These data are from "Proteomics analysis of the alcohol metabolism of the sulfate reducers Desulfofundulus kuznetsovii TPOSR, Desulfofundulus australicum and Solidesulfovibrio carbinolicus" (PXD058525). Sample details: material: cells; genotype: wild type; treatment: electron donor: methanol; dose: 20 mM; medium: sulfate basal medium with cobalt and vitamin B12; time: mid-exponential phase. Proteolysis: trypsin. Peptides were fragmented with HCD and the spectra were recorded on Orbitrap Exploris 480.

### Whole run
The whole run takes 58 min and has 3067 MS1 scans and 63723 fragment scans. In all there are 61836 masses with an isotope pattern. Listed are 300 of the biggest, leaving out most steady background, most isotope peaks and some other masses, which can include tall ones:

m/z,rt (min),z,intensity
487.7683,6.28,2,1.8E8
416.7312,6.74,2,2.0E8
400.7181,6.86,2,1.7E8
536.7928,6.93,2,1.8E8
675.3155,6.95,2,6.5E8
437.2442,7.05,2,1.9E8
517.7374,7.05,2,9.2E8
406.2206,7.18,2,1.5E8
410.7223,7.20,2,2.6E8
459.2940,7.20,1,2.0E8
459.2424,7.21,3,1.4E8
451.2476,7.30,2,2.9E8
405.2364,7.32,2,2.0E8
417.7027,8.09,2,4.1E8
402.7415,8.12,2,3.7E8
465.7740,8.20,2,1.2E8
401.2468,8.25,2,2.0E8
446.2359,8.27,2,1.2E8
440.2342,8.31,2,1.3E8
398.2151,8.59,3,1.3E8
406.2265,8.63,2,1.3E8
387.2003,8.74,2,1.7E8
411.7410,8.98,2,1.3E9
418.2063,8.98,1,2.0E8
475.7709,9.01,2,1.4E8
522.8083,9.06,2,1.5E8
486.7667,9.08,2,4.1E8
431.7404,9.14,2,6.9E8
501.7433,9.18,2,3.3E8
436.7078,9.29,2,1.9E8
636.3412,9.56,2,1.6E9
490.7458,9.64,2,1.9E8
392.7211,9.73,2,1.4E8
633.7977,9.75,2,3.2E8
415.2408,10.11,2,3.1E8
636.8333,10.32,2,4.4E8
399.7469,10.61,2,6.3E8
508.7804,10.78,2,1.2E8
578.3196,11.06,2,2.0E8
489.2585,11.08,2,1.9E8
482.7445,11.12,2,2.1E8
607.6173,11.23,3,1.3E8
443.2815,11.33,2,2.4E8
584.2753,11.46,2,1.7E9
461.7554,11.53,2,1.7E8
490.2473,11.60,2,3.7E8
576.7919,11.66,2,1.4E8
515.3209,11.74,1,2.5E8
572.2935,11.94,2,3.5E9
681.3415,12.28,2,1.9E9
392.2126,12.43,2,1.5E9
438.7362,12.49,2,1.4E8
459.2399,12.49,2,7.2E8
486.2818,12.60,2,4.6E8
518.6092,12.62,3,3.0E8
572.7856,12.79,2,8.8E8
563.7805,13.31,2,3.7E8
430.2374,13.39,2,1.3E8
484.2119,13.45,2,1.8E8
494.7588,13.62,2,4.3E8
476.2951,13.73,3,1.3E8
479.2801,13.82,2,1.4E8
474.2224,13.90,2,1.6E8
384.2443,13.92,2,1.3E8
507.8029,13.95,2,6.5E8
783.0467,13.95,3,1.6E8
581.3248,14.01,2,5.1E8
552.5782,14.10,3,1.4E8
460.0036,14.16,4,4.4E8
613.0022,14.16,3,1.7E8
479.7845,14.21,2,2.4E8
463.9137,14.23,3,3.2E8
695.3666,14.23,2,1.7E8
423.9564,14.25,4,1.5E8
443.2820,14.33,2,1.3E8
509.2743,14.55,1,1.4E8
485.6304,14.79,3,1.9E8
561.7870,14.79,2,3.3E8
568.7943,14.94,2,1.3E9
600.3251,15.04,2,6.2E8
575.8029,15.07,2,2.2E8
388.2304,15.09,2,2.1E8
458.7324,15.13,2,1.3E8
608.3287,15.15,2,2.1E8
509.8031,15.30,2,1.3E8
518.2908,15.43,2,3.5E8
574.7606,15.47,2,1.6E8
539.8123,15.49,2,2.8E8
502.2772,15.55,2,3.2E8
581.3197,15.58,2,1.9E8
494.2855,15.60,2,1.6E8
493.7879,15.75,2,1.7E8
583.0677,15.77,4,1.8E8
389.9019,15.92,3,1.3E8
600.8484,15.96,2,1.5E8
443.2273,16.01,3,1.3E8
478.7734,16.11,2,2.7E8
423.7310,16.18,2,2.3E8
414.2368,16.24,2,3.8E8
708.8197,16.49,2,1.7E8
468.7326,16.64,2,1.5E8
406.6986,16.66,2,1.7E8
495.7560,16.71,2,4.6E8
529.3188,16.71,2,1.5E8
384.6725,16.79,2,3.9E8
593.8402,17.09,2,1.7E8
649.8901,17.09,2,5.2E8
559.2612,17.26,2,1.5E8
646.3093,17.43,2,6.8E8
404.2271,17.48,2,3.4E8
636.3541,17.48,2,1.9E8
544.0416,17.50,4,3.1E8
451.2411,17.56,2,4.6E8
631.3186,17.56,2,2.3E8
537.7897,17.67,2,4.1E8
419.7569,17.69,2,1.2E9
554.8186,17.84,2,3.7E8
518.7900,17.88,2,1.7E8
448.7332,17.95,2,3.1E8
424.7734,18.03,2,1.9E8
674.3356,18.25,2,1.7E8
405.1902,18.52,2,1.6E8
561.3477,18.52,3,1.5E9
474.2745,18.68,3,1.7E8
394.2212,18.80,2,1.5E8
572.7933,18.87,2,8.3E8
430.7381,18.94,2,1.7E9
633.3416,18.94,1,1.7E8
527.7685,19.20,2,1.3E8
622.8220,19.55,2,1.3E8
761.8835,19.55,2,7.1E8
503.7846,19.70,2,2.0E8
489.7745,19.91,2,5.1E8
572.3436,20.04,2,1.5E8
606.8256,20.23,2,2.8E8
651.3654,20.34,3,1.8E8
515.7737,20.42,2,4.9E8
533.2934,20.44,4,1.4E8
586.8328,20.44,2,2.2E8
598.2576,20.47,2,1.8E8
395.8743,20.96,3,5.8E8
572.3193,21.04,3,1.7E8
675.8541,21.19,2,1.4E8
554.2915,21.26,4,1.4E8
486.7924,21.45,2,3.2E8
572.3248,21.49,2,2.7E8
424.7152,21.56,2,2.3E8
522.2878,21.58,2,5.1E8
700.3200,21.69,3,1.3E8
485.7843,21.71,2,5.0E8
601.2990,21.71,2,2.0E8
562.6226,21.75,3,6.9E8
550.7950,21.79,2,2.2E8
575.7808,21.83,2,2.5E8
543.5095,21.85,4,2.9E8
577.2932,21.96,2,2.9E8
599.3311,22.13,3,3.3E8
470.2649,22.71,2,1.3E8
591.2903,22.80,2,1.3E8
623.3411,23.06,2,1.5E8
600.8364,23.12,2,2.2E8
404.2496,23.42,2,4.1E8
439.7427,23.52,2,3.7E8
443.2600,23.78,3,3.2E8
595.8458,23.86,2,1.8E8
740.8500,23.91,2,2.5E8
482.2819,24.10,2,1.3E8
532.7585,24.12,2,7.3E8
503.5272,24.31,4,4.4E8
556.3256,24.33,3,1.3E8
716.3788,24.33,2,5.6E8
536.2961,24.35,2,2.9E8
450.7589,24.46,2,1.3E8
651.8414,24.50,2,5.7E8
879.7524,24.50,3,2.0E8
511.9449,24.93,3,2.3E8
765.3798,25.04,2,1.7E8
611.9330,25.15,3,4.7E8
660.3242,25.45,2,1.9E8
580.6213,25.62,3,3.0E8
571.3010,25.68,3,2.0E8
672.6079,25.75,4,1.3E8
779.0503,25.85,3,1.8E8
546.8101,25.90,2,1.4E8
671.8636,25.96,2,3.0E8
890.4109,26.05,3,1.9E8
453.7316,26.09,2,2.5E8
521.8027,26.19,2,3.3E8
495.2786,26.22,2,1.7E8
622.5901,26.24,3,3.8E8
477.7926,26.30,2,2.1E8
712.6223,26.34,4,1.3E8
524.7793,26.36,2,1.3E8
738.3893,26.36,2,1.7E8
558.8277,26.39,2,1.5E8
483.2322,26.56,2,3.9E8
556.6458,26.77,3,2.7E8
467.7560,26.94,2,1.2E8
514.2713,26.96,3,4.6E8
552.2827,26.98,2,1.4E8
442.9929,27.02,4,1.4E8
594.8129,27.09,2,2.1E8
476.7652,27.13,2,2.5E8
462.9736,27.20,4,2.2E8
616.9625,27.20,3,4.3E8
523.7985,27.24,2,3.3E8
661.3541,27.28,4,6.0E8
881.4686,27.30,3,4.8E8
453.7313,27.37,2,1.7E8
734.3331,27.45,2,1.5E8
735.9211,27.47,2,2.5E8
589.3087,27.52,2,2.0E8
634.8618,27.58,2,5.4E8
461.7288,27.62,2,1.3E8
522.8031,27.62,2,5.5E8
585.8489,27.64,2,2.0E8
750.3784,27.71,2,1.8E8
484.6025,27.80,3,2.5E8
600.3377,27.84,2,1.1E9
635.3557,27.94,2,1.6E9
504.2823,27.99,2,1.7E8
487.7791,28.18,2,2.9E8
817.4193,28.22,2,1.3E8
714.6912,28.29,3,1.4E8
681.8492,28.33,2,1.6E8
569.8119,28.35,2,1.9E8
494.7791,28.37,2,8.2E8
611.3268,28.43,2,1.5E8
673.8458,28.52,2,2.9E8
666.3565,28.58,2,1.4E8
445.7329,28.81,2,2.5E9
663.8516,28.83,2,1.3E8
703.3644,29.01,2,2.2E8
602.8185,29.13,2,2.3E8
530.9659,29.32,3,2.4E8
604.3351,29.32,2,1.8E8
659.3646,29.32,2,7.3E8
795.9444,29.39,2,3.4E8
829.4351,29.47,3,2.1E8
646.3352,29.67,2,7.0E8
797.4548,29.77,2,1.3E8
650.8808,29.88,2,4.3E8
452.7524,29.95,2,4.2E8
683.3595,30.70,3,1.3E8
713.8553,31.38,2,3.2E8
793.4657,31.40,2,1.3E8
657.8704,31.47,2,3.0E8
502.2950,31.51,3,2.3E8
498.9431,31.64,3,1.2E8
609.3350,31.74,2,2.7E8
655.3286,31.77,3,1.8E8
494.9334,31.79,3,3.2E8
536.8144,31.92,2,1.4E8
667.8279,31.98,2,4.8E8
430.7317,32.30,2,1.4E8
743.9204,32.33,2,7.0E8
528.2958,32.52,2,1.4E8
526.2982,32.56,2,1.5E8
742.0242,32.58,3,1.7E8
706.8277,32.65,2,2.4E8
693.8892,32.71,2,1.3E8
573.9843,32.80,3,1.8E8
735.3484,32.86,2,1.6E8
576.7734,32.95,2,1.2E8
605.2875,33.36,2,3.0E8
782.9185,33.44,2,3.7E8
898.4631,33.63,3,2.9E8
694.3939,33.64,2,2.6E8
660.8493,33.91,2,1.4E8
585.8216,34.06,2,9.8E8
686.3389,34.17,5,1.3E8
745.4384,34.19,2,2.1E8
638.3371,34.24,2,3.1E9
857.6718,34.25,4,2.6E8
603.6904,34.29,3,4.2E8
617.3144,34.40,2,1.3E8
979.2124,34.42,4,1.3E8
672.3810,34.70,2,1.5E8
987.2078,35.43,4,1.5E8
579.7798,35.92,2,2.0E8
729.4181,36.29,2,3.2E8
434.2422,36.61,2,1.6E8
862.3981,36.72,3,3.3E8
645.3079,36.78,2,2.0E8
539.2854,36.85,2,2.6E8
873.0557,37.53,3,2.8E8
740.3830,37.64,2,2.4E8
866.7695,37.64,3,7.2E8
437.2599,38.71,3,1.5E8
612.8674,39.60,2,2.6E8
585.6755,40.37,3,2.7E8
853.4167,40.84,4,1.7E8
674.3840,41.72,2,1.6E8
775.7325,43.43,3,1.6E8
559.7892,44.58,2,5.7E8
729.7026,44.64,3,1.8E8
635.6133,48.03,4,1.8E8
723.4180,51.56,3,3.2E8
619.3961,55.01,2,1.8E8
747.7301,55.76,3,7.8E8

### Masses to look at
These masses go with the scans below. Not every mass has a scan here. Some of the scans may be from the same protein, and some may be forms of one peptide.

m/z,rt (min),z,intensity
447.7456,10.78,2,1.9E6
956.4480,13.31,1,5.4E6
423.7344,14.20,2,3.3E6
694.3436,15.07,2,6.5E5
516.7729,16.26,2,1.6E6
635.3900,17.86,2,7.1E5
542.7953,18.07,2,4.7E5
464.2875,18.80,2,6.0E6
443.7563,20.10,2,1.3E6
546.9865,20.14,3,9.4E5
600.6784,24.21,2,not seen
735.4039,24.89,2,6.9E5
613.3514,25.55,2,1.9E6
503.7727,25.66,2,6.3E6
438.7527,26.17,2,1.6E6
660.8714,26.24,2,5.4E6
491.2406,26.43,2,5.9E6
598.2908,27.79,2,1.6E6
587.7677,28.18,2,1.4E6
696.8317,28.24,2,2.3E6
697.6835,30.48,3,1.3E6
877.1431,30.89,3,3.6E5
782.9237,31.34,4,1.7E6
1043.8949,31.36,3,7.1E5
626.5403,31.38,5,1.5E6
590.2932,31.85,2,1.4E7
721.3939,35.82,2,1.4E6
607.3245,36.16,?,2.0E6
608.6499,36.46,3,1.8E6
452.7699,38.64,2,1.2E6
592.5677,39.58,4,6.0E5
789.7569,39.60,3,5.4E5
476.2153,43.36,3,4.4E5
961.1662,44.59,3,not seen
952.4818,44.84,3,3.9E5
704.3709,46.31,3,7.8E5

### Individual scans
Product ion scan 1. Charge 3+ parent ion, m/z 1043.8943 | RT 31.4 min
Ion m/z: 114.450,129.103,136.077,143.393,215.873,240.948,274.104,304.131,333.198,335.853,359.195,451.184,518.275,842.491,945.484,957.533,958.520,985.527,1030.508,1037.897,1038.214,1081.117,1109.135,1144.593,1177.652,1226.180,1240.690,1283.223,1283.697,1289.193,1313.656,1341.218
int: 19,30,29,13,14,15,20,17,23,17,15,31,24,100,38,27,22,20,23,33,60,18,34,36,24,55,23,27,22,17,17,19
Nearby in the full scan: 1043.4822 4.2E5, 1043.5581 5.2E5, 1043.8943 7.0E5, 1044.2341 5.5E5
Peaks accounted for: 842.491 (y7) | 1038.214 (parent-NH3^3) | 1226.180 (y22^2) | 945.484 (b17^2) | 1144.593 (b21^2) | 1109.135 (y20^2) | 1037.897 (parent-H2O^3) | 451.184 (b4) | 129.103 (y1-H2O) | 136.077 (imm. Y) | 957.533 (y8) | 518.275 (y4) | 1177.652 (y21^2) | 333.198 (y2) | 1240.690 (y11) | 1030.508 (b19^2) | 1283.697 (y23^2) | 304.131 (b3-H2O)
Candidates:
* ASYEIN[Deamidated]PHGPNQPIKLEGLIDPVKGQWK: 0.80
Protein: CO-methylating acetyl-CoA synthase (SAMN02745219_00980, A0A1M6DN89, Desulfofundulus thermosubterraneus), if the peptide is right

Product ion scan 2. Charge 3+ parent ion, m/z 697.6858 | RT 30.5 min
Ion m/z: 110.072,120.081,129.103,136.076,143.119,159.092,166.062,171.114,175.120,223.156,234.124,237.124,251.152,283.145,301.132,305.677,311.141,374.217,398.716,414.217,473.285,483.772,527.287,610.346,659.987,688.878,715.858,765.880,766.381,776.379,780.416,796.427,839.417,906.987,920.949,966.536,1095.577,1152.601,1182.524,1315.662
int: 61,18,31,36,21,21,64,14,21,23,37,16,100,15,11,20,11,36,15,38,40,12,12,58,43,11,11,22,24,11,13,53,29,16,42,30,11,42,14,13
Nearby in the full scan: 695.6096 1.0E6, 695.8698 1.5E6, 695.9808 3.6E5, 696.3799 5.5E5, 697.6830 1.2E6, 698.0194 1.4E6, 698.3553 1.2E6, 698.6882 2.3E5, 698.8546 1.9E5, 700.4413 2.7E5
Peaks accounted for: 251.152 (b2) | 110.072 (imm. H) | 610.346 (y5) | 796.427 (y6) | 659.987 (y16^3) | 920.949 (y15^2) | 1152.601 (y10) | 473.285 (y4) | 414.217 (b3) | 136.076 (imm. Y) | 374.217 (y3) | 966.536 (y8) | 839.417 (y14^2) | 766.381 (y13^2 13C) | 223.156 (a2) | 765.880 (y13^2) | 159.092 (imm. W) | 143.119 (int(GL-CO)) | 175.120 (y1) | 305.677 (y5^2) | 120.081 (imm. F) | 398.716 (y6^2) | 283.145 (int(YF-CO)) | 171.114 (int(GL)) | 1182.524 (b10) | 1315.662 (y11) | 483.772 (y8^2) | 776.379 (b6) | 301.132 (int(HY)) | 311.141 (int(YF)) | 1095.577 (y9)
Candidates:
* IHYFTNYGEGLWHVAQR: 0.99
Protein: CO-methylating acetyl-CoA synthase (SAMN02745219_00980, A0A1M6DN89, Desulfofundulus thermosubterraneus)

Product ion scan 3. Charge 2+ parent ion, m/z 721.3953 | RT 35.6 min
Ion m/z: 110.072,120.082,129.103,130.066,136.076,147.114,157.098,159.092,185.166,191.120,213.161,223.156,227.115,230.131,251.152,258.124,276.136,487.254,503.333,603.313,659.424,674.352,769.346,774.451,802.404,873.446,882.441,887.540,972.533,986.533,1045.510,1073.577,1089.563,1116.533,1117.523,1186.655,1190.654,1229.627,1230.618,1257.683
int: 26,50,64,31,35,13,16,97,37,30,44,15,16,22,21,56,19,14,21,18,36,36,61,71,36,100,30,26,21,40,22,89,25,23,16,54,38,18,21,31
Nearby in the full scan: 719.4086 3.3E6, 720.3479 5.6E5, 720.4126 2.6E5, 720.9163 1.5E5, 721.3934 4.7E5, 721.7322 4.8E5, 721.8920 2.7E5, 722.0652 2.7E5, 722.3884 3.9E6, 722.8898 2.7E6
Peaks accounted for: 769.346 (y8) | 213.161 (b2) | 185.166 (a2) | 136.076 (imm. Y) | 882.441 (y9) | 110.072 (imm. H) | 1116.533 (y11) | 1045.510 (y10) | 1229.627 (y12) | 227.115 (y2)
Candidates:
* VILAYLGEEGGLHA: 0.90
Protein: High-affinity branched-chain amino acid ABC transporter ATP-binding protein LivG (livG, A0A4P6HTY4, Solidesulfovibrio carbinolicus)
Another precursor seems to contribute: AFGVEVKGDSVWLDGVLSRK, 3+, precursor 721.40. Ions: 147.114 (y1) | 276.136 (b3) | 503.333 (y4) | 603.313 (b6) | 659.424 (y6) | 774.451 (y7) | 887.540 (y8) | 1089.563 (b11)

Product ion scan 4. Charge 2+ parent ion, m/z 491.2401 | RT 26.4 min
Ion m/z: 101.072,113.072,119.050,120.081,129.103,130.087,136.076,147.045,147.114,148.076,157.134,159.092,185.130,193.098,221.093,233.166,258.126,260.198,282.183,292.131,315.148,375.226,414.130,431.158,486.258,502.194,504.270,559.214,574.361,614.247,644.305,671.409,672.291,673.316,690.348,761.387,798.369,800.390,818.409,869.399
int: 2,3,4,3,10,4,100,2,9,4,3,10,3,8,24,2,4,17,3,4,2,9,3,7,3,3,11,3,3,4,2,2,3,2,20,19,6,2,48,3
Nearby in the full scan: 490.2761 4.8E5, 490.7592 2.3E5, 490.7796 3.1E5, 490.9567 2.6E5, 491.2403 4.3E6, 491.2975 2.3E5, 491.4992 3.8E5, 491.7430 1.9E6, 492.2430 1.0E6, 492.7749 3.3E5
Peaks accounted for: 136.076 (imm. Y) | 818.409 (y7) | 221.093 (b2) | 690.348 (y5) | 761.387 (y6) | 260.198 (y2) | 504.270 (y4) | 129.103 (y1-H2O) | 159.092 (imm. W) | 147.114 (y1) | 375.226 (y3) | 193.098 (a2) | 431.158 (int(WED)) | 292.131 (b3) | 130.087 (y1-NH3) | 258.126 (int(AW)) | 486.258 (y4-H2O) | 502.194 (int(AWED)) | 800.390 (y7-H2O) | 315.148 (int(GAW)) | 673.316 (y5-NH3)
Candidates:
* YGAWEDLK: 0.99
Protein: Uncharacterized protein (C3Y92_03280, A0A4P6HIG1, Solidesulfovibrio carbinolicus)

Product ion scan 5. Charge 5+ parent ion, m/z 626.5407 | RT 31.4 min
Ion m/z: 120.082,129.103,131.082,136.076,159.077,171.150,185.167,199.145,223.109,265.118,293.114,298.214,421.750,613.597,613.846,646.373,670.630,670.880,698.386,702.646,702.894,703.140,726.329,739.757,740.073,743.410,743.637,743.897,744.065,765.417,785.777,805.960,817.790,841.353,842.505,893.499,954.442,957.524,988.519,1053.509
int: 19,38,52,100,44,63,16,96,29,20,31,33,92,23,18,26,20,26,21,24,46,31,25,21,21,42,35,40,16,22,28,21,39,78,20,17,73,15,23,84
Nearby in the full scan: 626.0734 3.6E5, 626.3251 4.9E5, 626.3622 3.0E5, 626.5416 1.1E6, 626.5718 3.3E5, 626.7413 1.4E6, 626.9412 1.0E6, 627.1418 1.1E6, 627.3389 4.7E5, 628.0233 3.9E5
Peaks accounted for: 136.076 (imm. Y) | 421.750 (y7^2) | 131.082 (a2) | 159.077 (b2) | 817.790 (y22^3) | 129.103 (y1-H2O) | 646.373 (y5) | 739.757 (y20^3) | 805.960 (y14^2) | 842.505 (y7) | 893.499 (y24^3) | 957.524 (y8)
Candidates:
* ASYEINPHGPNQPIKLEGLIDPVKGQWK: 0.90
Protein: CO-methylating acetyl-CoA synthase (SAMN02745219_00980, A0A1M6DN89, Desulfofundulus thermosubterraneus)

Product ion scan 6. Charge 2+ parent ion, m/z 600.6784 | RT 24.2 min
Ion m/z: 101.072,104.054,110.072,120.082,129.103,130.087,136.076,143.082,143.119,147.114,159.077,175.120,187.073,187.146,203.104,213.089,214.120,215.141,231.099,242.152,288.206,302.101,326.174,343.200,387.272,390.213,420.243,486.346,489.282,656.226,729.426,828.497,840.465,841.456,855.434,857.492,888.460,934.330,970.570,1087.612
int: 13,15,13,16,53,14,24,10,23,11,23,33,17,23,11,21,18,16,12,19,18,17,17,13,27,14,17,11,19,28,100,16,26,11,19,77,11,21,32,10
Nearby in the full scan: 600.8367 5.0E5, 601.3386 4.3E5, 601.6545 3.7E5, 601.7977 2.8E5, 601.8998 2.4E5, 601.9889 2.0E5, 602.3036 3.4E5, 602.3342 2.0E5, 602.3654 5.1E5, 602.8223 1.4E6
Peaks accounted for: no assignments
Candidates: unidentified

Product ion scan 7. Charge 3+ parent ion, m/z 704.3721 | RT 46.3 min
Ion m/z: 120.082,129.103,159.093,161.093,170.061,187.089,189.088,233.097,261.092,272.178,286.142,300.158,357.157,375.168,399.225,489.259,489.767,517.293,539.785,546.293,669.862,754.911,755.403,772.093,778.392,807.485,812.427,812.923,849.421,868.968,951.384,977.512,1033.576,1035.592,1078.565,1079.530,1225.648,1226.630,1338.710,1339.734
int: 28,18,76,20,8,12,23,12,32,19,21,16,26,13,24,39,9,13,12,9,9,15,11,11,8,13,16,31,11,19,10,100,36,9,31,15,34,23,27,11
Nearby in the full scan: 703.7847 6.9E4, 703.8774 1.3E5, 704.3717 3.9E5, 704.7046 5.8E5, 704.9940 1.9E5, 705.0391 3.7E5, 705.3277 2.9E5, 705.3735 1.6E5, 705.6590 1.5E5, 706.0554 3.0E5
Peaks accounted for: 977.512 (y8) | 159.093 (imm. W) | 489.259 (y8^2) | 1078.565 (y9) | 812.923 (y14^2 13C) | 120.082 (imm. F) | 1338.710 (y11) | 357.157 (b3-H2O) | 399.225 (int(IDAV)) | 189.088 (b2) | 286.142 (int(DAV)) | 161.093 (a2) | 868.968 (y15^2) | 129.103 (y1-H2O) | 812.427 (y14^2) | 300.158 (int(IDA)) | 754.911 (y13^2) | 375.168 (b3) | 187.089 (y3-H2O^2) | 539.785 (y9^2) | 669.862 (y11^2)
Candidates:
* TSWIDAVLFTPGYLREDK: 0.90
Protein: High-affinity branched-chain amino acid ABC transporter ATP-binding protein LivG (livG, A0A4P6HTY4, Solidesulfovibrio carbinolicus)

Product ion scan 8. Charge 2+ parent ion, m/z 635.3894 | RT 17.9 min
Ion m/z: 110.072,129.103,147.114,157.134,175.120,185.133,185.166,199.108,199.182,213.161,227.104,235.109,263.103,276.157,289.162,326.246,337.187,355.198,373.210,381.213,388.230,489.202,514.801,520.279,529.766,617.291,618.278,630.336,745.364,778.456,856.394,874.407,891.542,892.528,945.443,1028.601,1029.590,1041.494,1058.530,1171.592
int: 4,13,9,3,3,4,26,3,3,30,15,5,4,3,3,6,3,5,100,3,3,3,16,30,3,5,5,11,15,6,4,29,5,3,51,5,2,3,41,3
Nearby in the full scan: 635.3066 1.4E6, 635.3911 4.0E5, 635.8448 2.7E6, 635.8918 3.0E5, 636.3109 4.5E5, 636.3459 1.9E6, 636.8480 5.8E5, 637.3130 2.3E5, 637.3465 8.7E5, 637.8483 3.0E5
Peaks accounted for: 514.801 (y9^2) | 129.103 (y1-H2O) | 147.114 (y1) | 778.456 (y7) | 1028.601 (y9) | 891.542 (y8) | 110.072 (imm. H) | 381.213 (y3)
Candidates:
* LKHLGNILYAK: 0.90
Protein: CO-methylating acetyl-CoA synthase (SAMN02745219_00980, A0A1M6DN89, Desulfofundulus thermosubterraneus)
Another precursor seems to contribute: VLLAEDNQVNR, 2+, precursor 635.85. Ions: 175.120 (y1) | 213.161 (b2) | 289.162 (y2) | 326.246 (b3) | 630.336 (y5) | 745.364 (y6) | 874.407 (y7) | 945.443 (y8) | 1058.530 (y9)

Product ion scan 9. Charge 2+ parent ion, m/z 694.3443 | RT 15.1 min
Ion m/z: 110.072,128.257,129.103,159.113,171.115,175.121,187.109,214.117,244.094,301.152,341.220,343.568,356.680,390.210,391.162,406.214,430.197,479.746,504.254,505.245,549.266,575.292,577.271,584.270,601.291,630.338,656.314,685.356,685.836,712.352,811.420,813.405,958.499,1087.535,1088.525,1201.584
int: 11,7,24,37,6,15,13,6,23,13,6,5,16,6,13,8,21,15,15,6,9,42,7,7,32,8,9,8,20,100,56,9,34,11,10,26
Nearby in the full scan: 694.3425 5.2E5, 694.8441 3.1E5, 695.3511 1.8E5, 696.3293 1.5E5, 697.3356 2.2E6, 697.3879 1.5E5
Peaks accounted for: 712.352 (y6) | 811.420 (y7) | 575.292 (y5) | 159.113 (a2) | 958.499 (y8) | 601.291 (y10^2) | 1201.584 (y10) | 244.094 (int(NE)) | 430.197 (b4) | 685.836 (parent-NH3^2) | 356.680 (y6^2) | 175.121 (y1) | 479.746 (y8^2) | 504.254 (y4) | 187.109 (b2) | 301.152 (b3) | 391.162 (int(NEF)) | 1087.535 (y9) | 110.072 (imm. H) | 549.266 (a5) | 406.214 (y7^2) | 577.271 (b5) | 390.210 (y3)
Candidates:
* SVNEFVHANSQR: 0.99
Protein: CO-methylating acetyl-CoA synthase (SAMN02745219_00980, A0A1M6DN89, Desulfofundulus thermosubterraneus)

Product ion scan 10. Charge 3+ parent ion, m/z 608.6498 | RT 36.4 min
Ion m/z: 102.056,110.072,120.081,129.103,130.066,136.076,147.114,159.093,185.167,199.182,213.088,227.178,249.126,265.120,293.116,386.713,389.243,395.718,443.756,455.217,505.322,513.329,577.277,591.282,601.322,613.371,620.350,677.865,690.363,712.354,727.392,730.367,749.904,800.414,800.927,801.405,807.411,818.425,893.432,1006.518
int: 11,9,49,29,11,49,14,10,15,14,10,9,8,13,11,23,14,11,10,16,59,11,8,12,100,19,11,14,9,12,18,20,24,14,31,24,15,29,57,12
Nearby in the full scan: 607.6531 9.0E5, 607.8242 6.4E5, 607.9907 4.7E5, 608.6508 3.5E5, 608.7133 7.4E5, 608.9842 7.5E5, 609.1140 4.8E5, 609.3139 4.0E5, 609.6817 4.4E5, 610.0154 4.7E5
Peaks accounted for: 601.322 (y5) | 893.432 (y7) | 120.081 (imm. F) | 136.076 (imm. Y) | 129.103 (y1-H2O) | 818.425 (b6) | 801.405 (b6-NH3) | 730.367 (y6) | 455.217 (int(EPDL)) | 800.414 (b6-H2O) | 147.114 (y1) | 389.243 (y3) | 265.120 (int(YE-CO)) | 1006.518 (y8) | 712.354 (y6-H2O) | 102.056 (imm. E) | 293.116 (int(YE)) | 130.066 (y2-NH3^2) | 213.088 (int(PD)) | 159.093 (imm. W) | 577.277 (int(KDWF))
Candidates:
* QIKDWFIYEPDLEK: 0.90
Protein: CO-methylating acetyl-CoA synthase (SAMN02745219_00980, A0A1M6DN89, Desulfofundulus thermosubterraneus)

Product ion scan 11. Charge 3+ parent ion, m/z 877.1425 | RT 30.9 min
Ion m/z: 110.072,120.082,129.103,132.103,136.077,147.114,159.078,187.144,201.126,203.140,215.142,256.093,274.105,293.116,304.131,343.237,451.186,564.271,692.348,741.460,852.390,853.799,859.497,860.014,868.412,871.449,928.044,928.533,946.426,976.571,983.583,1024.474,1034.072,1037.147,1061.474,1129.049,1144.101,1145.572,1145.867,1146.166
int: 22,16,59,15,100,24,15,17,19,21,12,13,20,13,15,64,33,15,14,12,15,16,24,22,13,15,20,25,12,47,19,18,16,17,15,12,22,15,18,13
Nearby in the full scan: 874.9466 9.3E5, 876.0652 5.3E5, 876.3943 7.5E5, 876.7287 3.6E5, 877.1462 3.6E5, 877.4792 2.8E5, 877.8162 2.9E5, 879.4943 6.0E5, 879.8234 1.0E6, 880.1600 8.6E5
Against scan 5, the neutral mass is about 499.26 Da lighter. Shared peaks include that scan's b2. Moved by the same mass: that scan's y5 to 147.114 (y1 here), y7 to 343.237 (y3 here).
Peaks accounted for: 136.077 (imm. Y) | 343.237 (y3) | 129.103 (y1-H2O) | 451.186 (b4) | 147.114 (y1) | 859.497 (y16^2) | 110.072 (imm. H) | 1144.101 (b21^2) | 983.583 (y9) | 159.078 (b2) | 564.271 (b5) | 304.131 (b3-H2O) | 293.116 (int(YE)) | 741.460 (y7)
Candidates:
* ASYEINPHGPNQPIKLEGLIDPVK: 0.90
Protein: CO-methylating acetyl-CoA synthase (SAMN02745219_00980, A0A1M6DN89, Desulfofundulus thermosubterraneus)

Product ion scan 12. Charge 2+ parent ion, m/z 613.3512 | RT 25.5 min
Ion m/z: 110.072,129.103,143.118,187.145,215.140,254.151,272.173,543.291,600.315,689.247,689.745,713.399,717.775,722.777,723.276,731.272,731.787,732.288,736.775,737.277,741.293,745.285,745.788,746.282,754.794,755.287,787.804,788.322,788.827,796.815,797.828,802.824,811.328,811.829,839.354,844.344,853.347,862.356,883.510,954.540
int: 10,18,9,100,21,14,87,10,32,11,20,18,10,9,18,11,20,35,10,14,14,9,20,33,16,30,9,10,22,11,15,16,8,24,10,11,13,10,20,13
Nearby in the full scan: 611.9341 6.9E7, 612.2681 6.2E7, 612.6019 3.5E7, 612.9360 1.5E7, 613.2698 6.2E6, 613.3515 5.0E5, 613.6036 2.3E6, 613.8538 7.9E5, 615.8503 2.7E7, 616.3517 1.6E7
Peaks accounted for: 600.315 (y7) | 883.510 (y10) | 129.103 (y1-H2O) | 713.399 (y8) | 254.151 (b3-H2O) | 954.540 (y11) | 543.291 (y6)
Candidates:
* GTIAGLIGPNGAGK: 0.90
Protein: High-affinity branched-chain amino acid ABC transporter ATP-binding protein LivG (livG, A0A4P6HTY4, Solidesulfovibrio carbinolicus)

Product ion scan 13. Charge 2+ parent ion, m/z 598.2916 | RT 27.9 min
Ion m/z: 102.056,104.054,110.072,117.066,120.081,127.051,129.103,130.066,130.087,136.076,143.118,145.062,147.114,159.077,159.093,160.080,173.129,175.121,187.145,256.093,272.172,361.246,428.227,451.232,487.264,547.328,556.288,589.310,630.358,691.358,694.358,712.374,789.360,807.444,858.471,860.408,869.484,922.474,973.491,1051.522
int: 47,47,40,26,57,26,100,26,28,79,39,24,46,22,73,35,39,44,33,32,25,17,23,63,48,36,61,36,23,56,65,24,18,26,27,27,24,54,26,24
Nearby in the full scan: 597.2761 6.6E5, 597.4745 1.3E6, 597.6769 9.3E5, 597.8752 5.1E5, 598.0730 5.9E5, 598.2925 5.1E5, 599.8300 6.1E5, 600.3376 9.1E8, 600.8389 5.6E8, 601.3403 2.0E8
Peaks accounted for: 129.103 (y1-H2O) | 159.093 (imm. W) | 694.358 (y5) | 922.474 (y7) | 102.056 (imm. E) | 104.054 (imm. M) | 147.114 (y1) | 547.328 (y4) | 256.093 (b3-H2O) | 130.087 (y1-NH3) | 858.471 (y7-CH4SO) | 117.066 (a2) | 127.051 (b2-H2O) | 807.444 (y6) | 145.062 (b2) | 1051.522 (y8) | 361.246 (y3)
Candidates:
* GSEDIM[Oxidation]WTIK: 0.99
Protein: Dissimilatory adenylylsulfate reductase beta subunit (SAMN02745218_02690, A0A1M5D1G5, Desulfofundulus australicus)

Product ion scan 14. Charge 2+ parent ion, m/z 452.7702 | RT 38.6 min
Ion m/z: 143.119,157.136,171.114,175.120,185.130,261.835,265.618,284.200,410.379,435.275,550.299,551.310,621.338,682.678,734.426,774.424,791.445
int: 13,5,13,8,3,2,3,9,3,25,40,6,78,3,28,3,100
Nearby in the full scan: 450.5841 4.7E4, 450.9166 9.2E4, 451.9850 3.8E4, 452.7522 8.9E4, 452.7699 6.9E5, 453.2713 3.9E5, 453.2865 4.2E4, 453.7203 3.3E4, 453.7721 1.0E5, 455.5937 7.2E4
Peaks accounted for: 791.445 (y7) | 621.338 (y5) | 550.299 (y4) | 734.426 (y6) | 435.275 (y3) | 143.119 (a2) | 171.114 (b2) | 284.200 (b3) | 175.120 (y1) | 157.136 (int(LA-CO)) | 185.130 (int(LA)) | 774.424 (y7-NH3)
Candidates:
* LGLADFIR: 0.99
Protein: High-affinity branched-chain amino acid ABC transporter ATP-binding protein LivG (livG, A0A4P6HQF4, Solidesulfovibrio carbinolicus)

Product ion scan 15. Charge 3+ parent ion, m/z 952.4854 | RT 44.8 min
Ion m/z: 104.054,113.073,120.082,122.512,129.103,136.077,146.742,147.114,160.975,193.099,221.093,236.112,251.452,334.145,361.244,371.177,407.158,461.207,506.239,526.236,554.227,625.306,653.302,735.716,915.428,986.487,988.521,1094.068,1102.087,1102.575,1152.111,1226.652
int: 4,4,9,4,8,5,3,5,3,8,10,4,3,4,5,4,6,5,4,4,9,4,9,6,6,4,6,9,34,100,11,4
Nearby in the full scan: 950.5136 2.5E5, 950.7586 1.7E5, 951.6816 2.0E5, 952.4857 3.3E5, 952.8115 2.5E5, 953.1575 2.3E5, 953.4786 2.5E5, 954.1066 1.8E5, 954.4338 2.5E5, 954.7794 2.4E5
Peaks accounted for: 1102.087 (y20^2) | 221.093 (b2) | 120.082 (imm. F) | 554.227 (b5) | 653.302 (b6) | 129.103 (y1-H2O) | 193.099 (a2) | 407.158 (b4) | 147.114 (y1) | 136.077 (imm. Y) | 361.244 (y3) | 526.236 (a5) | 104.054 (imm. M)
Candidates:
* GYADFVPMGASTIPLRGSEDIMWTIK: 0.60
Protein: Dissimilatory adenylylsulfate reductase beta subunit (SAMN02745218_02690, A0A1M5D1G5, Desulfofundulus australicus), if the peptide is right

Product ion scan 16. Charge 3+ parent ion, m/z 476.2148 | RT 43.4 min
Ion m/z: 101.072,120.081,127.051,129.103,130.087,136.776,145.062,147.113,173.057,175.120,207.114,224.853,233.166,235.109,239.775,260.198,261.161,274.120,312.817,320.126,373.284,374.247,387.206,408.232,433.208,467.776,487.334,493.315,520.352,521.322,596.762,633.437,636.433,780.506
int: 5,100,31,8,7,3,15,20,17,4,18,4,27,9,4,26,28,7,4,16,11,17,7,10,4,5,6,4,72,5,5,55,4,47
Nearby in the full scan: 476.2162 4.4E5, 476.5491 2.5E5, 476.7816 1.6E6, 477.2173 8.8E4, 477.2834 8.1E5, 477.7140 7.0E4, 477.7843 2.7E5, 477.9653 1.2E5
Peaks accounted for: no assignments
Candidates: none found

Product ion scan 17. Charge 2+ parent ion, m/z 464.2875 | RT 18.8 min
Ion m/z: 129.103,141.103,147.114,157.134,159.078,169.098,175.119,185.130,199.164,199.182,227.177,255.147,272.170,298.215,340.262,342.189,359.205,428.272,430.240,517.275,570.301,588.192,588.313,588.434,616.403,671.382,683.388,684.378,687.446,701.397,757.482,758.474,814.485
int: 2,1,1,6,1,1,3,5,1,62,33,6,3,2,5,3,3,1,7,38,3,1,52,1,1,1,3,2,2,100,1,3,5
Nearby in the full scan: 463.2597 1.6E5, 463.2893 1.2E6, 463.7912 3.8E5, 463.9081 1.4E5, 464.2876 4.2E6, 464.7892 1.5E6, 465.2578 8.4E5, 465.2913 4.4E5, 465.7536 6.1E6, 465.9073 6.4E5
Peaks accounted for: 701.397 (y7) | 199.182 (a2) | 588.313 (y6) | 517.275 (y5) | 227.177 (b2) | 430.240 (y4) | 157.134 (int(LA-CO)) | 255.147 (y2-NH3) | 340.262 (b3) | 814.485 (y8) | 185.130 (int(LA)) | 359.205 (y3) | 683.388 (y7-H2O) | 272.170 (y2) | 570.301 (y6-H2O) | 175.119 (y1) | 298.215 (int(ILA)) | 159.078 (int(AS))
Candidates:
* LILASASPR: 0.99
Protein: dTTP/UTP pyrophosphatase (C3Y92_06215, A0A4P6HJ33, Solidesulfovibrio carbinolicus)

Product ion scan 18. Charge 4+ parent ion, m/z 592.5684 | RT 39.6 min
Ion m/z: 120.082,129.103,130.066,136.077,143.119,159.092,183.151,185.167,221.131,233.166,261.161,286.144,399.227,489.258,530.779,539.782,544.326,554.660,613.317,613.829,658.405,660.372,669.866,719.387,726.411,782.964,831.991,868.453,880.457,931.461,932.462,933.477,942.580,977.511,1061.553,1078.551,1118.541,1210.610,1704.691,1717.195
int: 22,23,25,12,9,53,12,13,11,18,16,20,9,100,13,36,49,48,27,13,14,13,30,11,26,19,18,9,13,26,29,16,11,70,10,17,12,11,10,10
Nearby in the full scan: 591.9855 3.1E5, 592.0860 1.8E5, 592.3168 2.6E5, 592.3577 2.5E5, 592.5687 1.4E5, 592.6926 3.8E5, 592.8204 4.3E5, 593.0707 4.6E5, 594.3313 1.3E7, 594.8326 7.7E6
Against scan 7, this peptide measures about 256.15 Da heavier. Shared peaks include that scan's y8, y8^2, y9, y9^2 and y11^2.
Peaks accounted for: 489.258 (y8^2) | 977.511 (y8) | 159.092 (imm. W) | 539.782 (y9^2) | 669.866 (y11^2) | 613.317 (y10^2) | 129.103 (y1-H2O) | 120.082 (imm. F) | 286.144 (int(DAV)) | 233.166 (int(LF-CO)) | 1078.551 (y9) | 261.161 (int(LF)) | 660.372 (y5) | 530.779 (y9-H2O^2) | 880.457 (y7) | 136.077 (imm. Y) | 719.387 (y12^2) | 399.227 (int(IDAV))
Candidates:
* QKTSWIDAVLFTPGYLREDK: 0.90
Protein: High-affinity branched-chain amino acid ABC transporter ATP-binding protein LivG (livG, A0A4P6HTY4, Solidesulfovibrio carbinolicus)

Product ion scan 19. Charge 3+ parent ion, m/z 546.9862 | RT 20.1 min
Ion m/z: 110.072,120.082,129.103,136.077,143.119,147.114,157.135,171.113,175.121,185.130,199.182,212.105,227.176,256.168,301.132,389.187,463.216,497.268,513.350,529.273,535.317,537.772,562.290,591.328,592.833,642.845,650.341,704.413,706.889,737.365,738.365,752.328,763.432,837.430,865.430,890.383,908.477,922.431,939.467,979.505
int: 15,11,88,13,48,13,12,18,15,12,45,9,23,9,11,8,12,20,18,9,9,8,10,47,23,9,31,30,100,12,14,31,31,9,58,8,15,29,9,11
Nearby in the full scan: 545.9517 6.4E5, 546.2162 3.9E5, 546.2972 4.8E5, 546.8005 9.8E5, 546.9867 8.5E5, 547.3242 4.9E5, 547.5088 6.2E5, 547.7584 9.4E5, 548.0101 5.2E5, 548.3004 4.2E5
Peaks accounted for: 706.889 (y12^2) | 129.103 (y1-H2O) | 199.182 (a2) | 650.341 (y11^2) | 763.432 (y13^2) | 227.176 (b2) | 592.833 (y10^2) | 513.350 (y4) | 110.072 (imm. H) | 147.114 (y1) | 120.082 (imm. F) | 535.317 (y9^2)
Candidates:
* ILLDDSFKGHPLRK: 0.99
Protein: NADH-quinone oxidoreductase subunit C (SAMN02745219_02981, A0A1M6KVJ9, Desulfofundulus thermosubterraneus)

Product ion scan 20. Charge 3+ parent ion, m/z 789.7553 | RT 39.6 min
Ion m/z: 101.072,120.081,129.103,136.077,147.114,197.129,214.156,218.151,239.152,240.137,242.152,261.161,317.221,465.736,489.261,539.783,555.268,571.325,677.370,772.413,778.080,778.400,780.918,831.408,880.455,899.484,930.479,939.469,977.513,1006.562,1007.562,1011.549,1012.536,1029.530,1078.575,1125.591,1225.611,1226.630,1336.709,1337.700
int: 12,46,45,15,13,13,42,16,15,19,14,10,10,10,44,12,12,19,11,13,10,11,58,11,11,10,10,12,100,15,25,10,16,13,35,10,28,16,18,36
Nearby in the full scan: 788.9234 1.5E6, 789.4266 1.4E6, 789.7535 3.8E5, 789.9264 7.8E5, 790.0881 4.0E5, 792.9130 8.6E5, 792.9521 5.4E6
The same neutral mass as scan 18, in a different charge state and at about the same time. The peaks in common include scan 18's y7, y8, y8^2 and y9^2.
Peaks accounted for: 977.513 (y8) | 120.081 (imm. F) | 129.103 (y1-H2O) | 489.261 (y8^2) | 1225.611 (y10) | 240.137 (b2-NH3) | 136.077 (imm. Y) | 239.152 (b2-H2O) | 147.114 (y1) | 1029.530 (b9) | 539.783 (y9^2) | 101.072 (a1) | 880.455 (y7) | 1125.591 (b10-NH3) | 465.736 (b8^2) | 930.479 (b8) | 261.161 (int(LF))
Candidates:
* QKTSWIDAVLFTPGYLREDK: 0.90
Protein: High-affinity branched-chain amino acid ABC transporter ATP-binding protein LivG (livG, A0A4P6HTY4, Solidesulfovibrio carbinolicus)

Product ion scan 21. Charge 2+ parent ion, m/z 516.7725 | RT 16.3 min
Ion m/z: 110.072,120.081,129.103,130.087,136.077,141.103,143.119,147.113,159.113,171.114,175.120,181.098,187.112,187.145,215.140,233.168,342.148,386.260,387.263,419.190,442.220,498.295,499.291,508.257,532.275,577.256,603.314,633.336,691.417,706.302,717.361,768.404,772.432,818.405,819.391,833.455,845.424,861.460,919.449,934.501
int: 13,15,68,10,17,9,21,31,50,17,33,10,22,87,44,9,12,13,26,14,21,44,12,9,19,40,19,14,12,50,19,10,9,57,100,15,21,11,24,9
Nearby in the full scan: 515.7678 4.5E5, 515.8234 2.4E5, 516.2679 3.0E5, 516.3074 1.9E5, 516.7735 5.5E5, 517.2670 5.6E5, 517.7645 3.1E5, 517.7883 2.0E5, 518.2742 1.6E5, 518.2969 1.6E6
Peaks accounted for: 187.145 (a2) | 818.405 (y7) | 215.140 (b2) | 175.120 (y1) | 919.449 (y8) | 532.275 (y4) | 603.314 (y5) | 717.361 (y6) | 419.190 (y3) | 508.257 (parent-NH3^2)
Candidates:
* LTTNALEDR: 0.99
Protein: DUF4416 domain-containing protein (C3Y92_05500, A0A4P6HJG0, Solidesulfovibrio carbinolicus)

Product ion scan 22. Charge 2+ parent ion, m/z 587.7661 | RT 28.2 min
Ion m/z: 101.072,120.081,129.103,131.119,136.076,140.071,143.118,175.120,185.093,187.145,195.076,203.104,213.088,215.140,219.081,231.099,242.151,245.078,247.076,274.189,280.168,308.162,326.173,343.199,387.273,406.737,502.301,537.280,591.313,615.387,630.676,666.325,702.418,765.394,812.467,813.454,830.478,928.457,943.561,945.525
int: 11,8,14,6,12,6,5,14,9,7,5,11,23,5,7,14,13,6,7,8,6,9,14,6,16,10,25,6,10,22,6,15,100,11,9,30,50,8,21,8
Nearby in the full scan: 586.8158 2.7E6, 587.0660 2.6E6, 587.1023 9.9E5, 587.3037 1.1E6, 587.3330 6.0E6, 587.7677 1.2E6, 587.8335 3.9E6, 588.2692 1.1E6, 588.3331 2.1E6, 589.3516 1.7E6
Peaks accounted for: 666.325 (y6) | 175.120 (y1) | 136.076 (imm. Y) | 765.394 (y7) | 120.081 (imm. F) | 928.457 (y8) | 219.081 (a2) | 247.076 (b2) | 537.280 (y5)
Candidates:
* DMYVEFGGTR: 0.99
Protein: CO-methylating acetyl-CoA synthase (SAMN02745219_00980, A0A1M6DN89, Desulfofundulus thermosubterraneus)
Another precursor seems to contribute: ETLQSLDIVR, 2+, precursor 587.33. Ions: 231.099 (b2) | 274.189 (y2) | 387.273 (y3) | 502.301 (y4) | 615.387 (y5) | 702.418 (y6) | 830.478 (y7) | 943.561 (y8)

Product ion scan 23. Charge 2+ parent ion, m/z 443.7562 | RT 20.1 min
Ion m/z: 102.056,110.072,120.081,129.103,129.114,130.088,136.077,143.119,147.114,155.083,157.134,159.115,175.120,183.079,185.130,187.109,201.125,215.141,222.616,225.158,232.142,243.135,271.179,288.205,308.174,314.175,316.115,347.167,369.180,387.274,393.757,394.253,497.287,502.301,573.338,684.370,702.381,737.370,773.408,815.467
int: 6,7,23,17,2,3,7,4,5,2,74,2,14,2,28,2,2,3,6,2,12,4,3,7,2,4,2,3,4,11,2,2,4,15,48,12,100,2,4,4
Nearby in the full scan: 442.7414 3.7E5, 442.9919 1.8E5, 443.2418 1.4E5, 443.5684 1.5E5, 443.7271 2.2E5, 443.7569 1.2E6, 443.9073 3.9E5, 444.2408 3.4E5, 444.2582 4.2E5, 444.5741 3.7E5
Peaks accounted for: 702.381 (y6) | 157.134 (a2) | 573.338 (y5) | 185.130 (b2) | 502.301 (y4) | 175.120 (y1) | 684.370 (y6-H2O) | 387.274 (y3) | 288.205 (y2) | 102.056 (imm. E) | 815.467 (y7) | 314.175 (b3) | 243.135 (int(LE)) | 215.141 (int(LE-CO)) | 271.179 (y2-NH3) | 316.115 (int(EAD)) | 129.114 (imm. R)
Candidates:
* ALEADVIR: 0.99
Protein: tRNA-splicing ligase RtcB (rtcB, A0A4P6HL07, Solidesulfovibrio carbinolicus)

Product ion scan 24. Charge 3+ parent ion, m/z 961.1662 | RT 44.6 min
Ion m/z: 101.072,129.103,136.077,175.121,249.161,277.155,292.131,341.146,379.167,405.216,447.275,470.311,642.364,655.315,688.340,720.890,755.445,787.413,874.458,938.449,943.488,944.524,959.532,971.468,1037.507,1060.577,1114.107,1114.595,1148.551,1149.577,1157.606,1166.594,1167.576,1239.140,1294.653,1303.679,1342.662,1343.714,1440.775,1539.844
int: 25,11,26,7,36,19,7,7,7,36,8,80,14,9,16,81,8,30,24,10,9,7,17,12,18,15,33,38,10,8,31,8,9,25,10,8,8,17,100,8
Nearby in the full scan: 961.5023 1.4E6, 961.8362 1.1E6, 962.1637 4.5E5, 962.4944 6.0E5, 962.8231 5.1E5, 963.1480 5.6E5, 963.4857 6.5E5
Peaks accounted for: 1440.775 (y13) | 720.890 (y13^2) | 470.311 (y4) | 249.161 (a2) | 405.216 (b3) | 1114.107 (y20^2) | 1157.606 (y21^2) | 136.077 (imm. Y) | 1239.140 (y22^2) | 101.072 (imm. Q) | 277.155 (b2) | 1343.714 (y12) | 959.532 (y9) | 1060.577 (y10) | 642.364 (y6) | 1294.653 (y23-NH3^2) | 655.315 (b5) | 447.275 (int(PLHV)) | 1539.844 (y14) | 1342.662 (b11) | 755.445 (y7) | 292.131 (int(QY)) | 175.121 (y1) | 379.167 (int(QYS)) | 341.146 (int(PEN))
Candidates:
* YLQYSPENPLHVPPWTGFIGDPVVR: 0.99
Protein: CO-methylating acetyl-CoA synthase (SAMN02745219_00980, A0A1M6DN89, Desulfofundulus thermosubterraneus)

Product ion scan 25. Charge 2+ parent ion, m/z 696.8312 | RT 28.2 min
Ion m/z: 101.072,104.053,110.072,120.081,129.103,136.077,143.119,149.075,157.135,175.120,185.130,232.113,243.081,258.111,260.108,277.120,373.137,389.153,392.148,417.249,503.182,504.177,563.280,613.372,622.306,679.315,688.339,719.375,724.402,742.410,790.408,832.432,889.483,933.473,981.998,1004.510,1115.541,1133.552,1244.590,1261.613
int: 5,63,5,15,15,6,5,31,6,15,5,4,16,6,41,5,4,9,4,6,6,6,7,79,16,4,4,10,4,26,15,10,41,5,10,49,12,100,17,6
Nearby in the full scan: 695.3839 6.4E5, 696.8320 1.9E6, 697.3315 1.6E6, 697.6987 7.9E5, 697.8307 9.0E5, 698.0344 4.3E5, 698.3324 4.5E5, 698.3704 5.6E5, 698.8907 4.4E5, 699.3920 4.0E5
Peaks accounted for: 1133.552 (y9) | 613.372 (y5) | 104.053 (imm. M) | 1004.510 (y8) | 260.108 (b2) | 889.483 (y7) | 742.410 (y6) | 1244.590 (y10-NH3) | 622.306 (y10-H2O^2) | 243.081 (b2-NH3) | 175.120 (y1) | 120.081 (imm. F) | 1115.541 (y9-H2O) | 389.153 (b3) | 258.111 (int(QE)) | 417.249 (y3) | 504.177 (b4) | 1261.613 (y10) | 277.120 (int(FE)) | 101.072 (imm. Q) | 373.137 (int(QED)) | 392.148 (int(EDF)) | 232.113 (a2) | 724.402 (y6-H2O)
Candidates:
* MQEDFEPVLER: 0.99
Protein: CO-methylating acetyl-CoA synthase (SAMN02745219_00980, A0A1M6DN89, Desulfofundulus thermosubterraneus)

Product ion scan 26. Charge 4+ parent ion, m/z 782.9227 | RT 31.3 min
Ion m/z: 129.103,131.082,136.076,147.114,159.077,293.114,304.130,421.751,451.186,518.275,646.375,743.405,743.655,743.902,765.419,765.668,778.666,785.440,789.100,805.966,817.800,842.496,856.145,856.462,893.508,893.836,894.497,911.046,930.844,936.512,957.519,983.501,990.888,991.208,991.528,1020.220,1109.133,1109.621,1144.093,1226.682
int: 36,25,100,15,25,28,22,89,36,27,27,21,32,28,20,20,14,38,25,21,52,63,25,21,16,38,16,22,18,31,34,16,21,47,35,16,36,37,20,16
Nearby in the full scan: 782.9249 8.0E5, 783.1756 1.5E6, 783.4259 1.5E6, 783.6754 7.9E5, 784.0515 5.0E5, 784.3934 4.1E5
Same neutral mass as scan 5, in a different charge state and at about the same time. The peaks in common include that scan's b2, y5, y7, y7^2, y8, y14^2, y22^3 and y24^3.
Peaks accounted for: 136.076 (imm. Y) | 421.751 (y7^2) | 842.496 (y7) | 817.800 (y22^3) | 893.836 (y24^3 13C) | 785.440 (y21^3) | 451.186 (b4) | 1109.133 (y20^2) | 129.103 (y1-H2O) | 957.519 (y8) | 743.655 (y26^4 13C) | 936.512 (y25^3) | 743.902 (y26^4 13C2) | 293.114 (int(YE)) | 518.275 (y4) | 646.375 (y5) | 159.077 (b2) | 131.082 (a2) | 911.046 (y16^2) | 304.130 (b3-H2O) | 805.966 (y14^2) | 990.888 (y26^3) | 743.405 (y26^4) | 1144.093 (b21^2) | 893.508 (y24^3) | 147.114 (y1) | 778.666 (parent-NH3^4)
Candidates:
* ASYEINPHGPNQPIKLEGLIDPVKGQWK: 0.90
Protein: CO-methylating acetyl-CoA synthase (SAMN02745219_00980, A0A1M6DN89, Desulfofundulus thermosubterraneus)

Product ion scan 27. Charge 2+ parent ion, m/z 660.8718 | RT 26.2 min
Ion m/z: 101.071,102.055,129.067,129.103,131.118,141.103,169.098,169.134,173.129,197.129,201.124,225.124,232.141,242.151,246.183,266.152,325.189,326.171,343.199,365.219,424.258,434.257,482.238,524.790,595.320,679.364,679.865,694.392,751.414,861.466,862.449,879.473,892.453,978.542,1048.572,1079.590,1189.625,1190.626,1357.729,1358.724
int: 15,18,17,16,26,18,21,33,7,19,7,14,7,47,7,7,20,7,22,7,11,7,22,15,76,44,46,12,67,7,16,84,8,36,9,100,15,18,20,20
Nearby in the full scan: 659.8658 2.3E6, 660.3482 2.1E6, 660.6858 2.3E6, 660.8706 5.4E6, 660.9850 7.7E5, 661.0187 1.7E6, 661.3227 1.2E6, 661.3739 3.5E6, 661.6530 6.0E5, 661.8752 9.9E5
Peaks accounted for: 1079.590 (y10) | 879.473 (y8) | 595.320 (y5) | 751.414 (y7) | 242.151 (b2) | 978.542 (y9) | 343.199 (b3) | 482.238 (y4) | 325.189 (b3-H2O) | 1190.626 (y11-NH3) | 862.449 (y8-NH3) | 101.071 (imm. Q) | 225.124 (b2-NH3) | 694.392 (y6) | 424.258 (b4-H2O) | 861.466 (y8-H2O) | 326.171 (b3-NH3) | 201.124 (int(TV)) | 232.141 (y2) | 173.129 (int(TV-CO))
Candidates:
* LQTVQGVISYGR: 0.99
Protein: Uncharacterized protein (C3Y92_03280, A0A4P6HIG1, Solidesulfovibrio carbinolicus)

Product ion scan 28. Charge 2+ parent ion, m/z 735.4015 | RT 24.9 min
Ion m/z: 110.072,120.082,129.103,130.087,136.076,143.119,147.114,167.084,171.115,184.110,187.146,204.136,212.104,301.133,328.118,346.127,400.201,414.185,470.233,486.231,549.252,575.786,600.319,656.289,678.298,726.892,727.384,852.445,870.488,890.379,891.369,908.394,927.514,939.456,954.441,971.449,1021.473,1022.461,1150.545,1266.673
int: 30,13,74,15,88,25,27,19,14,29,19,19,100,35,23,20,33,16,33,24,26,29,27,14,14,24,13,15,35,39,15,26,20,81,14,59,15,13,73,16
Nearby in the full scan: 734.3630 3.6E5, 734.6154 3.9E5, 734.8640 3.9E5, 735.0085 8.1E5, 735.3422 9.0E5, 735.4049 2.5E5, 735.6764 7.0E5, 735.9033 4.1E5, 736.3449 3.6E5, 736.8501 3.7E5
Peaks accounted for: 129.103 (y1-H2O) | 870.488 (b8) | 600.319 (y7) | 147.114 (y1) | 726.892 (parent-NH3^2) | 927.514 (b9) | 204.136 (y2) | 1266.673 (b13) | 130.087 (y1-NH3)
Candidates:
* RGEIMGLIGPNGAGK: 0.90
Protein: High-affinity branched-chain amino acid ABC transporter ATP-binding protein LivG (livG, A0A4P6HQF4, Solidesulfovibrio carbinolicus)

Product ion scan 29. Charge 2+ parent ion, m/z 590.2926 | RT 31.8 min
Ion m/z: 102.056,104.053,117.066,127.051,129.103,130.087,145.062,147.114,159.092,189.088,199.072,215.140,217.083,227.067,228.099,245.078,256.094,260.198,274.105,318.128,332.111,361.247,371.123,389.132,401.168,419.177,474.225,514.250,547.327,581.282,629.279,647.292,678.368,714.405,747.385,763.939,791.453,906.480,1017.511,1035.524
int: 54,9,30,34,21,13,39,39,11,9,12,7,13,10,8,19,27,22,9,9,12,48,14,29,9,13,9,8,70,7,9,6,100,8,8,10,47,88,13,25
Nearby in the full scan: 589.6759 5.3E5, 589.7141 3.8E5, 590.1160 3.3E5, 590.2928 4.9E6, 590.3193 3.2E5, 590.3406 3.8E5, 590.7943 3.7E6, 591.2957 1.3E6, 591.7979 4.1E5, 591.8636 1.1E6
Relative to scan 13, this peptide measures about 16.00 Da lighter. Recurring here: scan 13's b2, y1, y3 and y4. Shifted by that mass: scan 13's y5 to 678.368, y6 to 791.453, y7 to 906.480, y8 to 1035.524.
Peaks accounted for: 678.368 (y5) | 906.480 (y7) | 547.327 (y4) | 102.056 (imm. E) | 361.247 (y3) | 791.453 (y6) | 147.114 (y1) | 145.062 (b2) | 127.051 (b2-H2O) | 117.066 (a2) | 389.132 (b4) | 256.094 (b3-H2O) | 1035.524 (y8) | 260.198 (y2) | 129.103 (y1-H2O) | 245.078 (int(ED)) | 371.123 (b4-H2O) | 419.177 (int(MWT)) | 217.083 (int(SE)) | 1017.511 (y8-H2O) | 130.087 (y1-NH3) | 332.111 (int(SED)) | 199.072 (int(SE-H2O)) | 159.092 (imm. W) | 227.067 (int(ED-H2O)) | 274.105 (b3) | 401.168 (int(MWT-H2O)) | 189.088 (int(SE-CO)) | 104.053 (imm. M) | 318.128 (int(MW)) | 581.282 (parent-H2O^2) | 215.140 (int(TI))
Candidates:
* GSEDIMWTIK: 0.99
Protein: Dissimilatory adenylylsulfate reductase beta subunit (SAMN02745218_02690, A0A1M5D1G5, Desulfofundulus australicus)

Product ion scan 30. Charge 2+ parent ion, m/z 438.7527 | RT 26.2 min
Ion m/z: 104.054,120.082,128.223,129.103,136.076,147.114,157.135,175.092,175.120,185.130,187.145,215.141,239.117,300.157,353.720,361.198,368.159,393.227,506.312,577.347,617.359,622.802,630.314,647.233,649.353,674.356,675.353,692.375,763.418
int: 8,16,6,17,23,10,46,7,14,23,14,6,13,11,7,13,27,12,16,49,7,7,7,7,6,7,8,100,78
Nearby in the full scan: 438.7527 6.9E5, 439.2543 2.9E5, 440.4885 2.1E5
Peaks accounted for: 692.375 (y6) | 763.418 (y7) | 577.347 (y5) | 157.135 (a2) | 185.130 (b2) | 506.312 (y4) | 120.082 (imm. F) | 175.120 (y1) | 393.227 (y3) | 300.157 (b3) | 675.353 (y6-NH3)
Candidates:
* IADALFAR: 0.99
Protein: tRNA-splicing ligase RtcB (rtcB, A0A4P6HL07, Solidesulfovibrio carbinolicus)

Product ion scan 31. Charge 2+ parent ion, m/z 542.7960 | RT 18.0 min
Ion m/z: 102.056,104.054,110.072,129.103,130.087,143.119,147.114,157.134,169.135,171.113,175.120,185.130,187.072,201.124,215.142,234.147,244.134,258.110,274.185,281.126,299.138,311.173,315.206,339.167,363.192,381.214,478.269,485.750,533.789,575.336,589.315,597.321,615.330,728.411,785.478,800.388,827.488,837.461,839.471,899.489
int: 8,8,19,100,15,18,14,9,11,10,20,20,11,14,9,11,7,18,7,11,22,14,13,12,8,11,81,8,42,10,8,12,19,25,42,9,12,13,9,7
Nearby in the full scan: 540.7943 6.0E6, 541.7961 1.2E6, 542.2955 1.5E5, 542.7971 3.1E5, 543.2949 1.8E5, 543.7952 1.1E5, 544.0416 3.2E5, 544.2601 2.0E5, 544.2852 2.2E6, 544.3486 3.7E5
Peaks accounted for: 129.103 (y1-H2O) | 478.269 (y4) | 533.789 (parent-H2O^2) | 728.411 (y6) | 110.072 (imm. H) | 615.330 (y5) | 143.119 (int(AV-CO)) | 258.110 (b3) | 130.087 (y1-NH3) | 147.114 (y1) | 339.167 (b4-H2O) | 827.488 (y7) | 597.321 (y5-H2O) | 381.214 (y3) | 234.147 (y2) | 187.072 (b2) | 171.113 (int(AV)) | 102.056 (a1) | 589.315 (b6-H2O)
Candidates:
* EGAVLHPFSK: 0.99
Protein: DUF4416 domain-containing protein (C3Y92_05500, A0A4P6HJG0, Solidesulfovibrio carbinolicus)

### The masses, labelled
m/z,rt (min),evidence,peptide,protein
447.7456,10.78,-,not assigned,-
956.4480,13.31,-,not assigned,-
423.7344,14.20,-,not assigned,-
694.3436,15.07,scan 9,SVNEFVHANSQR,CO-methylating acetyl-CoA synthase (A0A1M6DN89)
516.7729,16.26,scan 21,LTTNALEDR,DUF4416 domain-containing protein (A0A4P6HJG0)
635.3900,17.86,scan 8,LKHLGNILYAK,CO-methylating acetyl-CoA synthase (A0A1M6DN89)
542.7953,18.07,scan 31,EGAVLHPFSK,DUF4416 domain-containing protein (A0A4P6HJG0)
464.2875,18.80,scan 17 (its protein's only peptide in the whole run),LILASASPR,dTTP/UTP pyrophosphatase (A0A4P6HJ33) (rests on one peptide)
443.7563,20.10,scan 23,ALEADVIR,rtcB
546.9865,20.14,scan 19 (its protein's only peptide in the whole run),ILLDDSFKGHPLRK,NADH-quinone oxidoreductase subunit C (A0A1M6KVJ9) (rests on one peptide)
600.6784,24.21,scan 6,not assigned,-
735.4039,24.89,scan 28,RGEIMGLIGPNGAGK,livG
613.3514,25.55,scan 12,GTIAGLIGPNGAGK,livG
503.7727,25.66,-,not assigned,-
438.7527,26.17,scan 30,IADALFAR,rtcB
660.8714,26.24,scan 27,LQTVQGVISYGR,Uncharacterized protein (A0A4P6HIG1)
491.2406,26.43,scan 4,YGAWEDLK,Uncharacterized protein (A0A4P6HIG1)
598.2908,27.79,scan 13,GSEDIM[Oxidation]WTIK,Dissimilatory adenylylsulfate reductase beta subunit (A0A1M5D1G5)
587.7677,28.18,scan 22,DMYVEFGGTR,CO-methylating acetyl-CoA synthase (A0A1M6DN89)
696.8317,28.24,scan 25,MQEDFEPVLER,CO-methylating acetyl-CoA synthase (A0A1M6DN89)
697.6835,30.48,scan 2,IHYFTNYGEGLWHVAQR,CO-methylating acetyl-CoA synthase (A0A1M6DN89)
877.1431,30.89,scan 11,ASYEINPHGPNQPIKLEGLIDPVK,CO-methylating acetyl-CoA synthase (A0A1M6DN89)
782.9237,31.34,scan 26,ASYEINPHGPNQPIKLEGLIDPVKGQWK,CO-methylating acetyl-CoA synthase (A0A1M6DN89)
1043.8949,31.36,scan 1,ASYEIN[Deamidated]PHGPNQPIKLEGLIDPVKGQWK (uncertain),"CO-methylating acetyl-CoA synthase (A0A1M6DN89), if the peptide is right"
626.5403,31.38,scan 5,ASYEINPHGPNQPIKLEGLIDPVKGQWK,CO-methylating acetyl-CoA synthase (A0A1M6DN89)
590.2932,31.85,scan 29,GSEDIMWTIK,Dissimilatory adenylylsulfate reductase beta subunit (A0A1M5D1G5)
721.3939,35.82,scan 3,VILAYLGEEGGLHA,livG
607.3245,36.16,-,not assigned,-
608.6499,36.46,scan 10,QIKDWFIYEPDLEK,CO-methylating acetyl-CoA synthase (A0A1M6DN89)
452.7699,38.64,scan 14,LGLADFIR,livG
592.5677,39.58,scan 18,QKTSWIDAVLFTPGYLREDK,livG
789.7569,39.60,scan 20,QKTSWIDAVLFTPGYLREDK,livG
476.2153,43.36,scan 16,not assigned,-
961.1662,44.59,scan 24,YLQYSPENPLHVPPWTGFIGDPVVR,CO-methylating acetyl-CoA synthase (A0A1M6DN89)
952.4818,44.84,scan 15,GYADFVPMGASTIPLRGSEDIMWTIK (uncertain),"Dissimilatory adenylylsulfate reductase beta subunit (A0A1M5D1G5), if the peptide is right"
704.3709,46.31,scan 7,TSWIDAVLFTPGYLREDK,livG

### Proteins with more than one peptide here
- Scans 2, 5, 8, 9, 10, 11, 22, 24, 25 and 26: 9 peptides of CO-methylating acetyl-CoA synthase (SAMN02745219_00980, A0A1M6DN89, Desulfofundulus thermosubterraneus). These scans cover residues 121-145, 290-303, 340-349, 398-408, 410-426, 444-454 and 541-580 of its 732 residues. Scan 1 may belong here too.
- Scans 3, 7, 12, 18 and 20: 4 peptides of High-affinity branched-chain amino acid ABC transporter ATP-binding protein LivG (livG, A0A4P6HTY4, Solidesulfovibrio carbinolicus). These scans cover residues 32-45, 110-129 and 248-261 of its 261 residues.
- Scans 4 and 27: 2 peptides of Uncharacterized protein (C3Y92_03280, A0A4P6HIG1, Solidesulfovibrio carbinolicus). These scans cover residues 62-81 of its 124 residues.
- Scans 14 and 28: 2 peptides of High-affinity branched-chain amino acid ABC transporter ATP-binding protein LivG (livG, A0A4P6HQF4, Solidesulfovibrio carbinolicus). These scans cover residues 29-43 and 189-196 of its 259 residues.
- Scans 21 and 31: 2 peptides of DUF4416 domain-containing protein (C3Y92_05500, A0A4P6HJG0, Solidesulfovibrio carbinolicus). These scans cover residues 83-91 and 176-185 of its 192 residues.
- Scans 23 and 30: 2 peptides of tRNA-splicing ligase RtcB (rtcB, A0A4P6HL07, Solidesulfovibrio carbinolicus). These scans cover residues 35-42 and 117-124 of its 474 residues.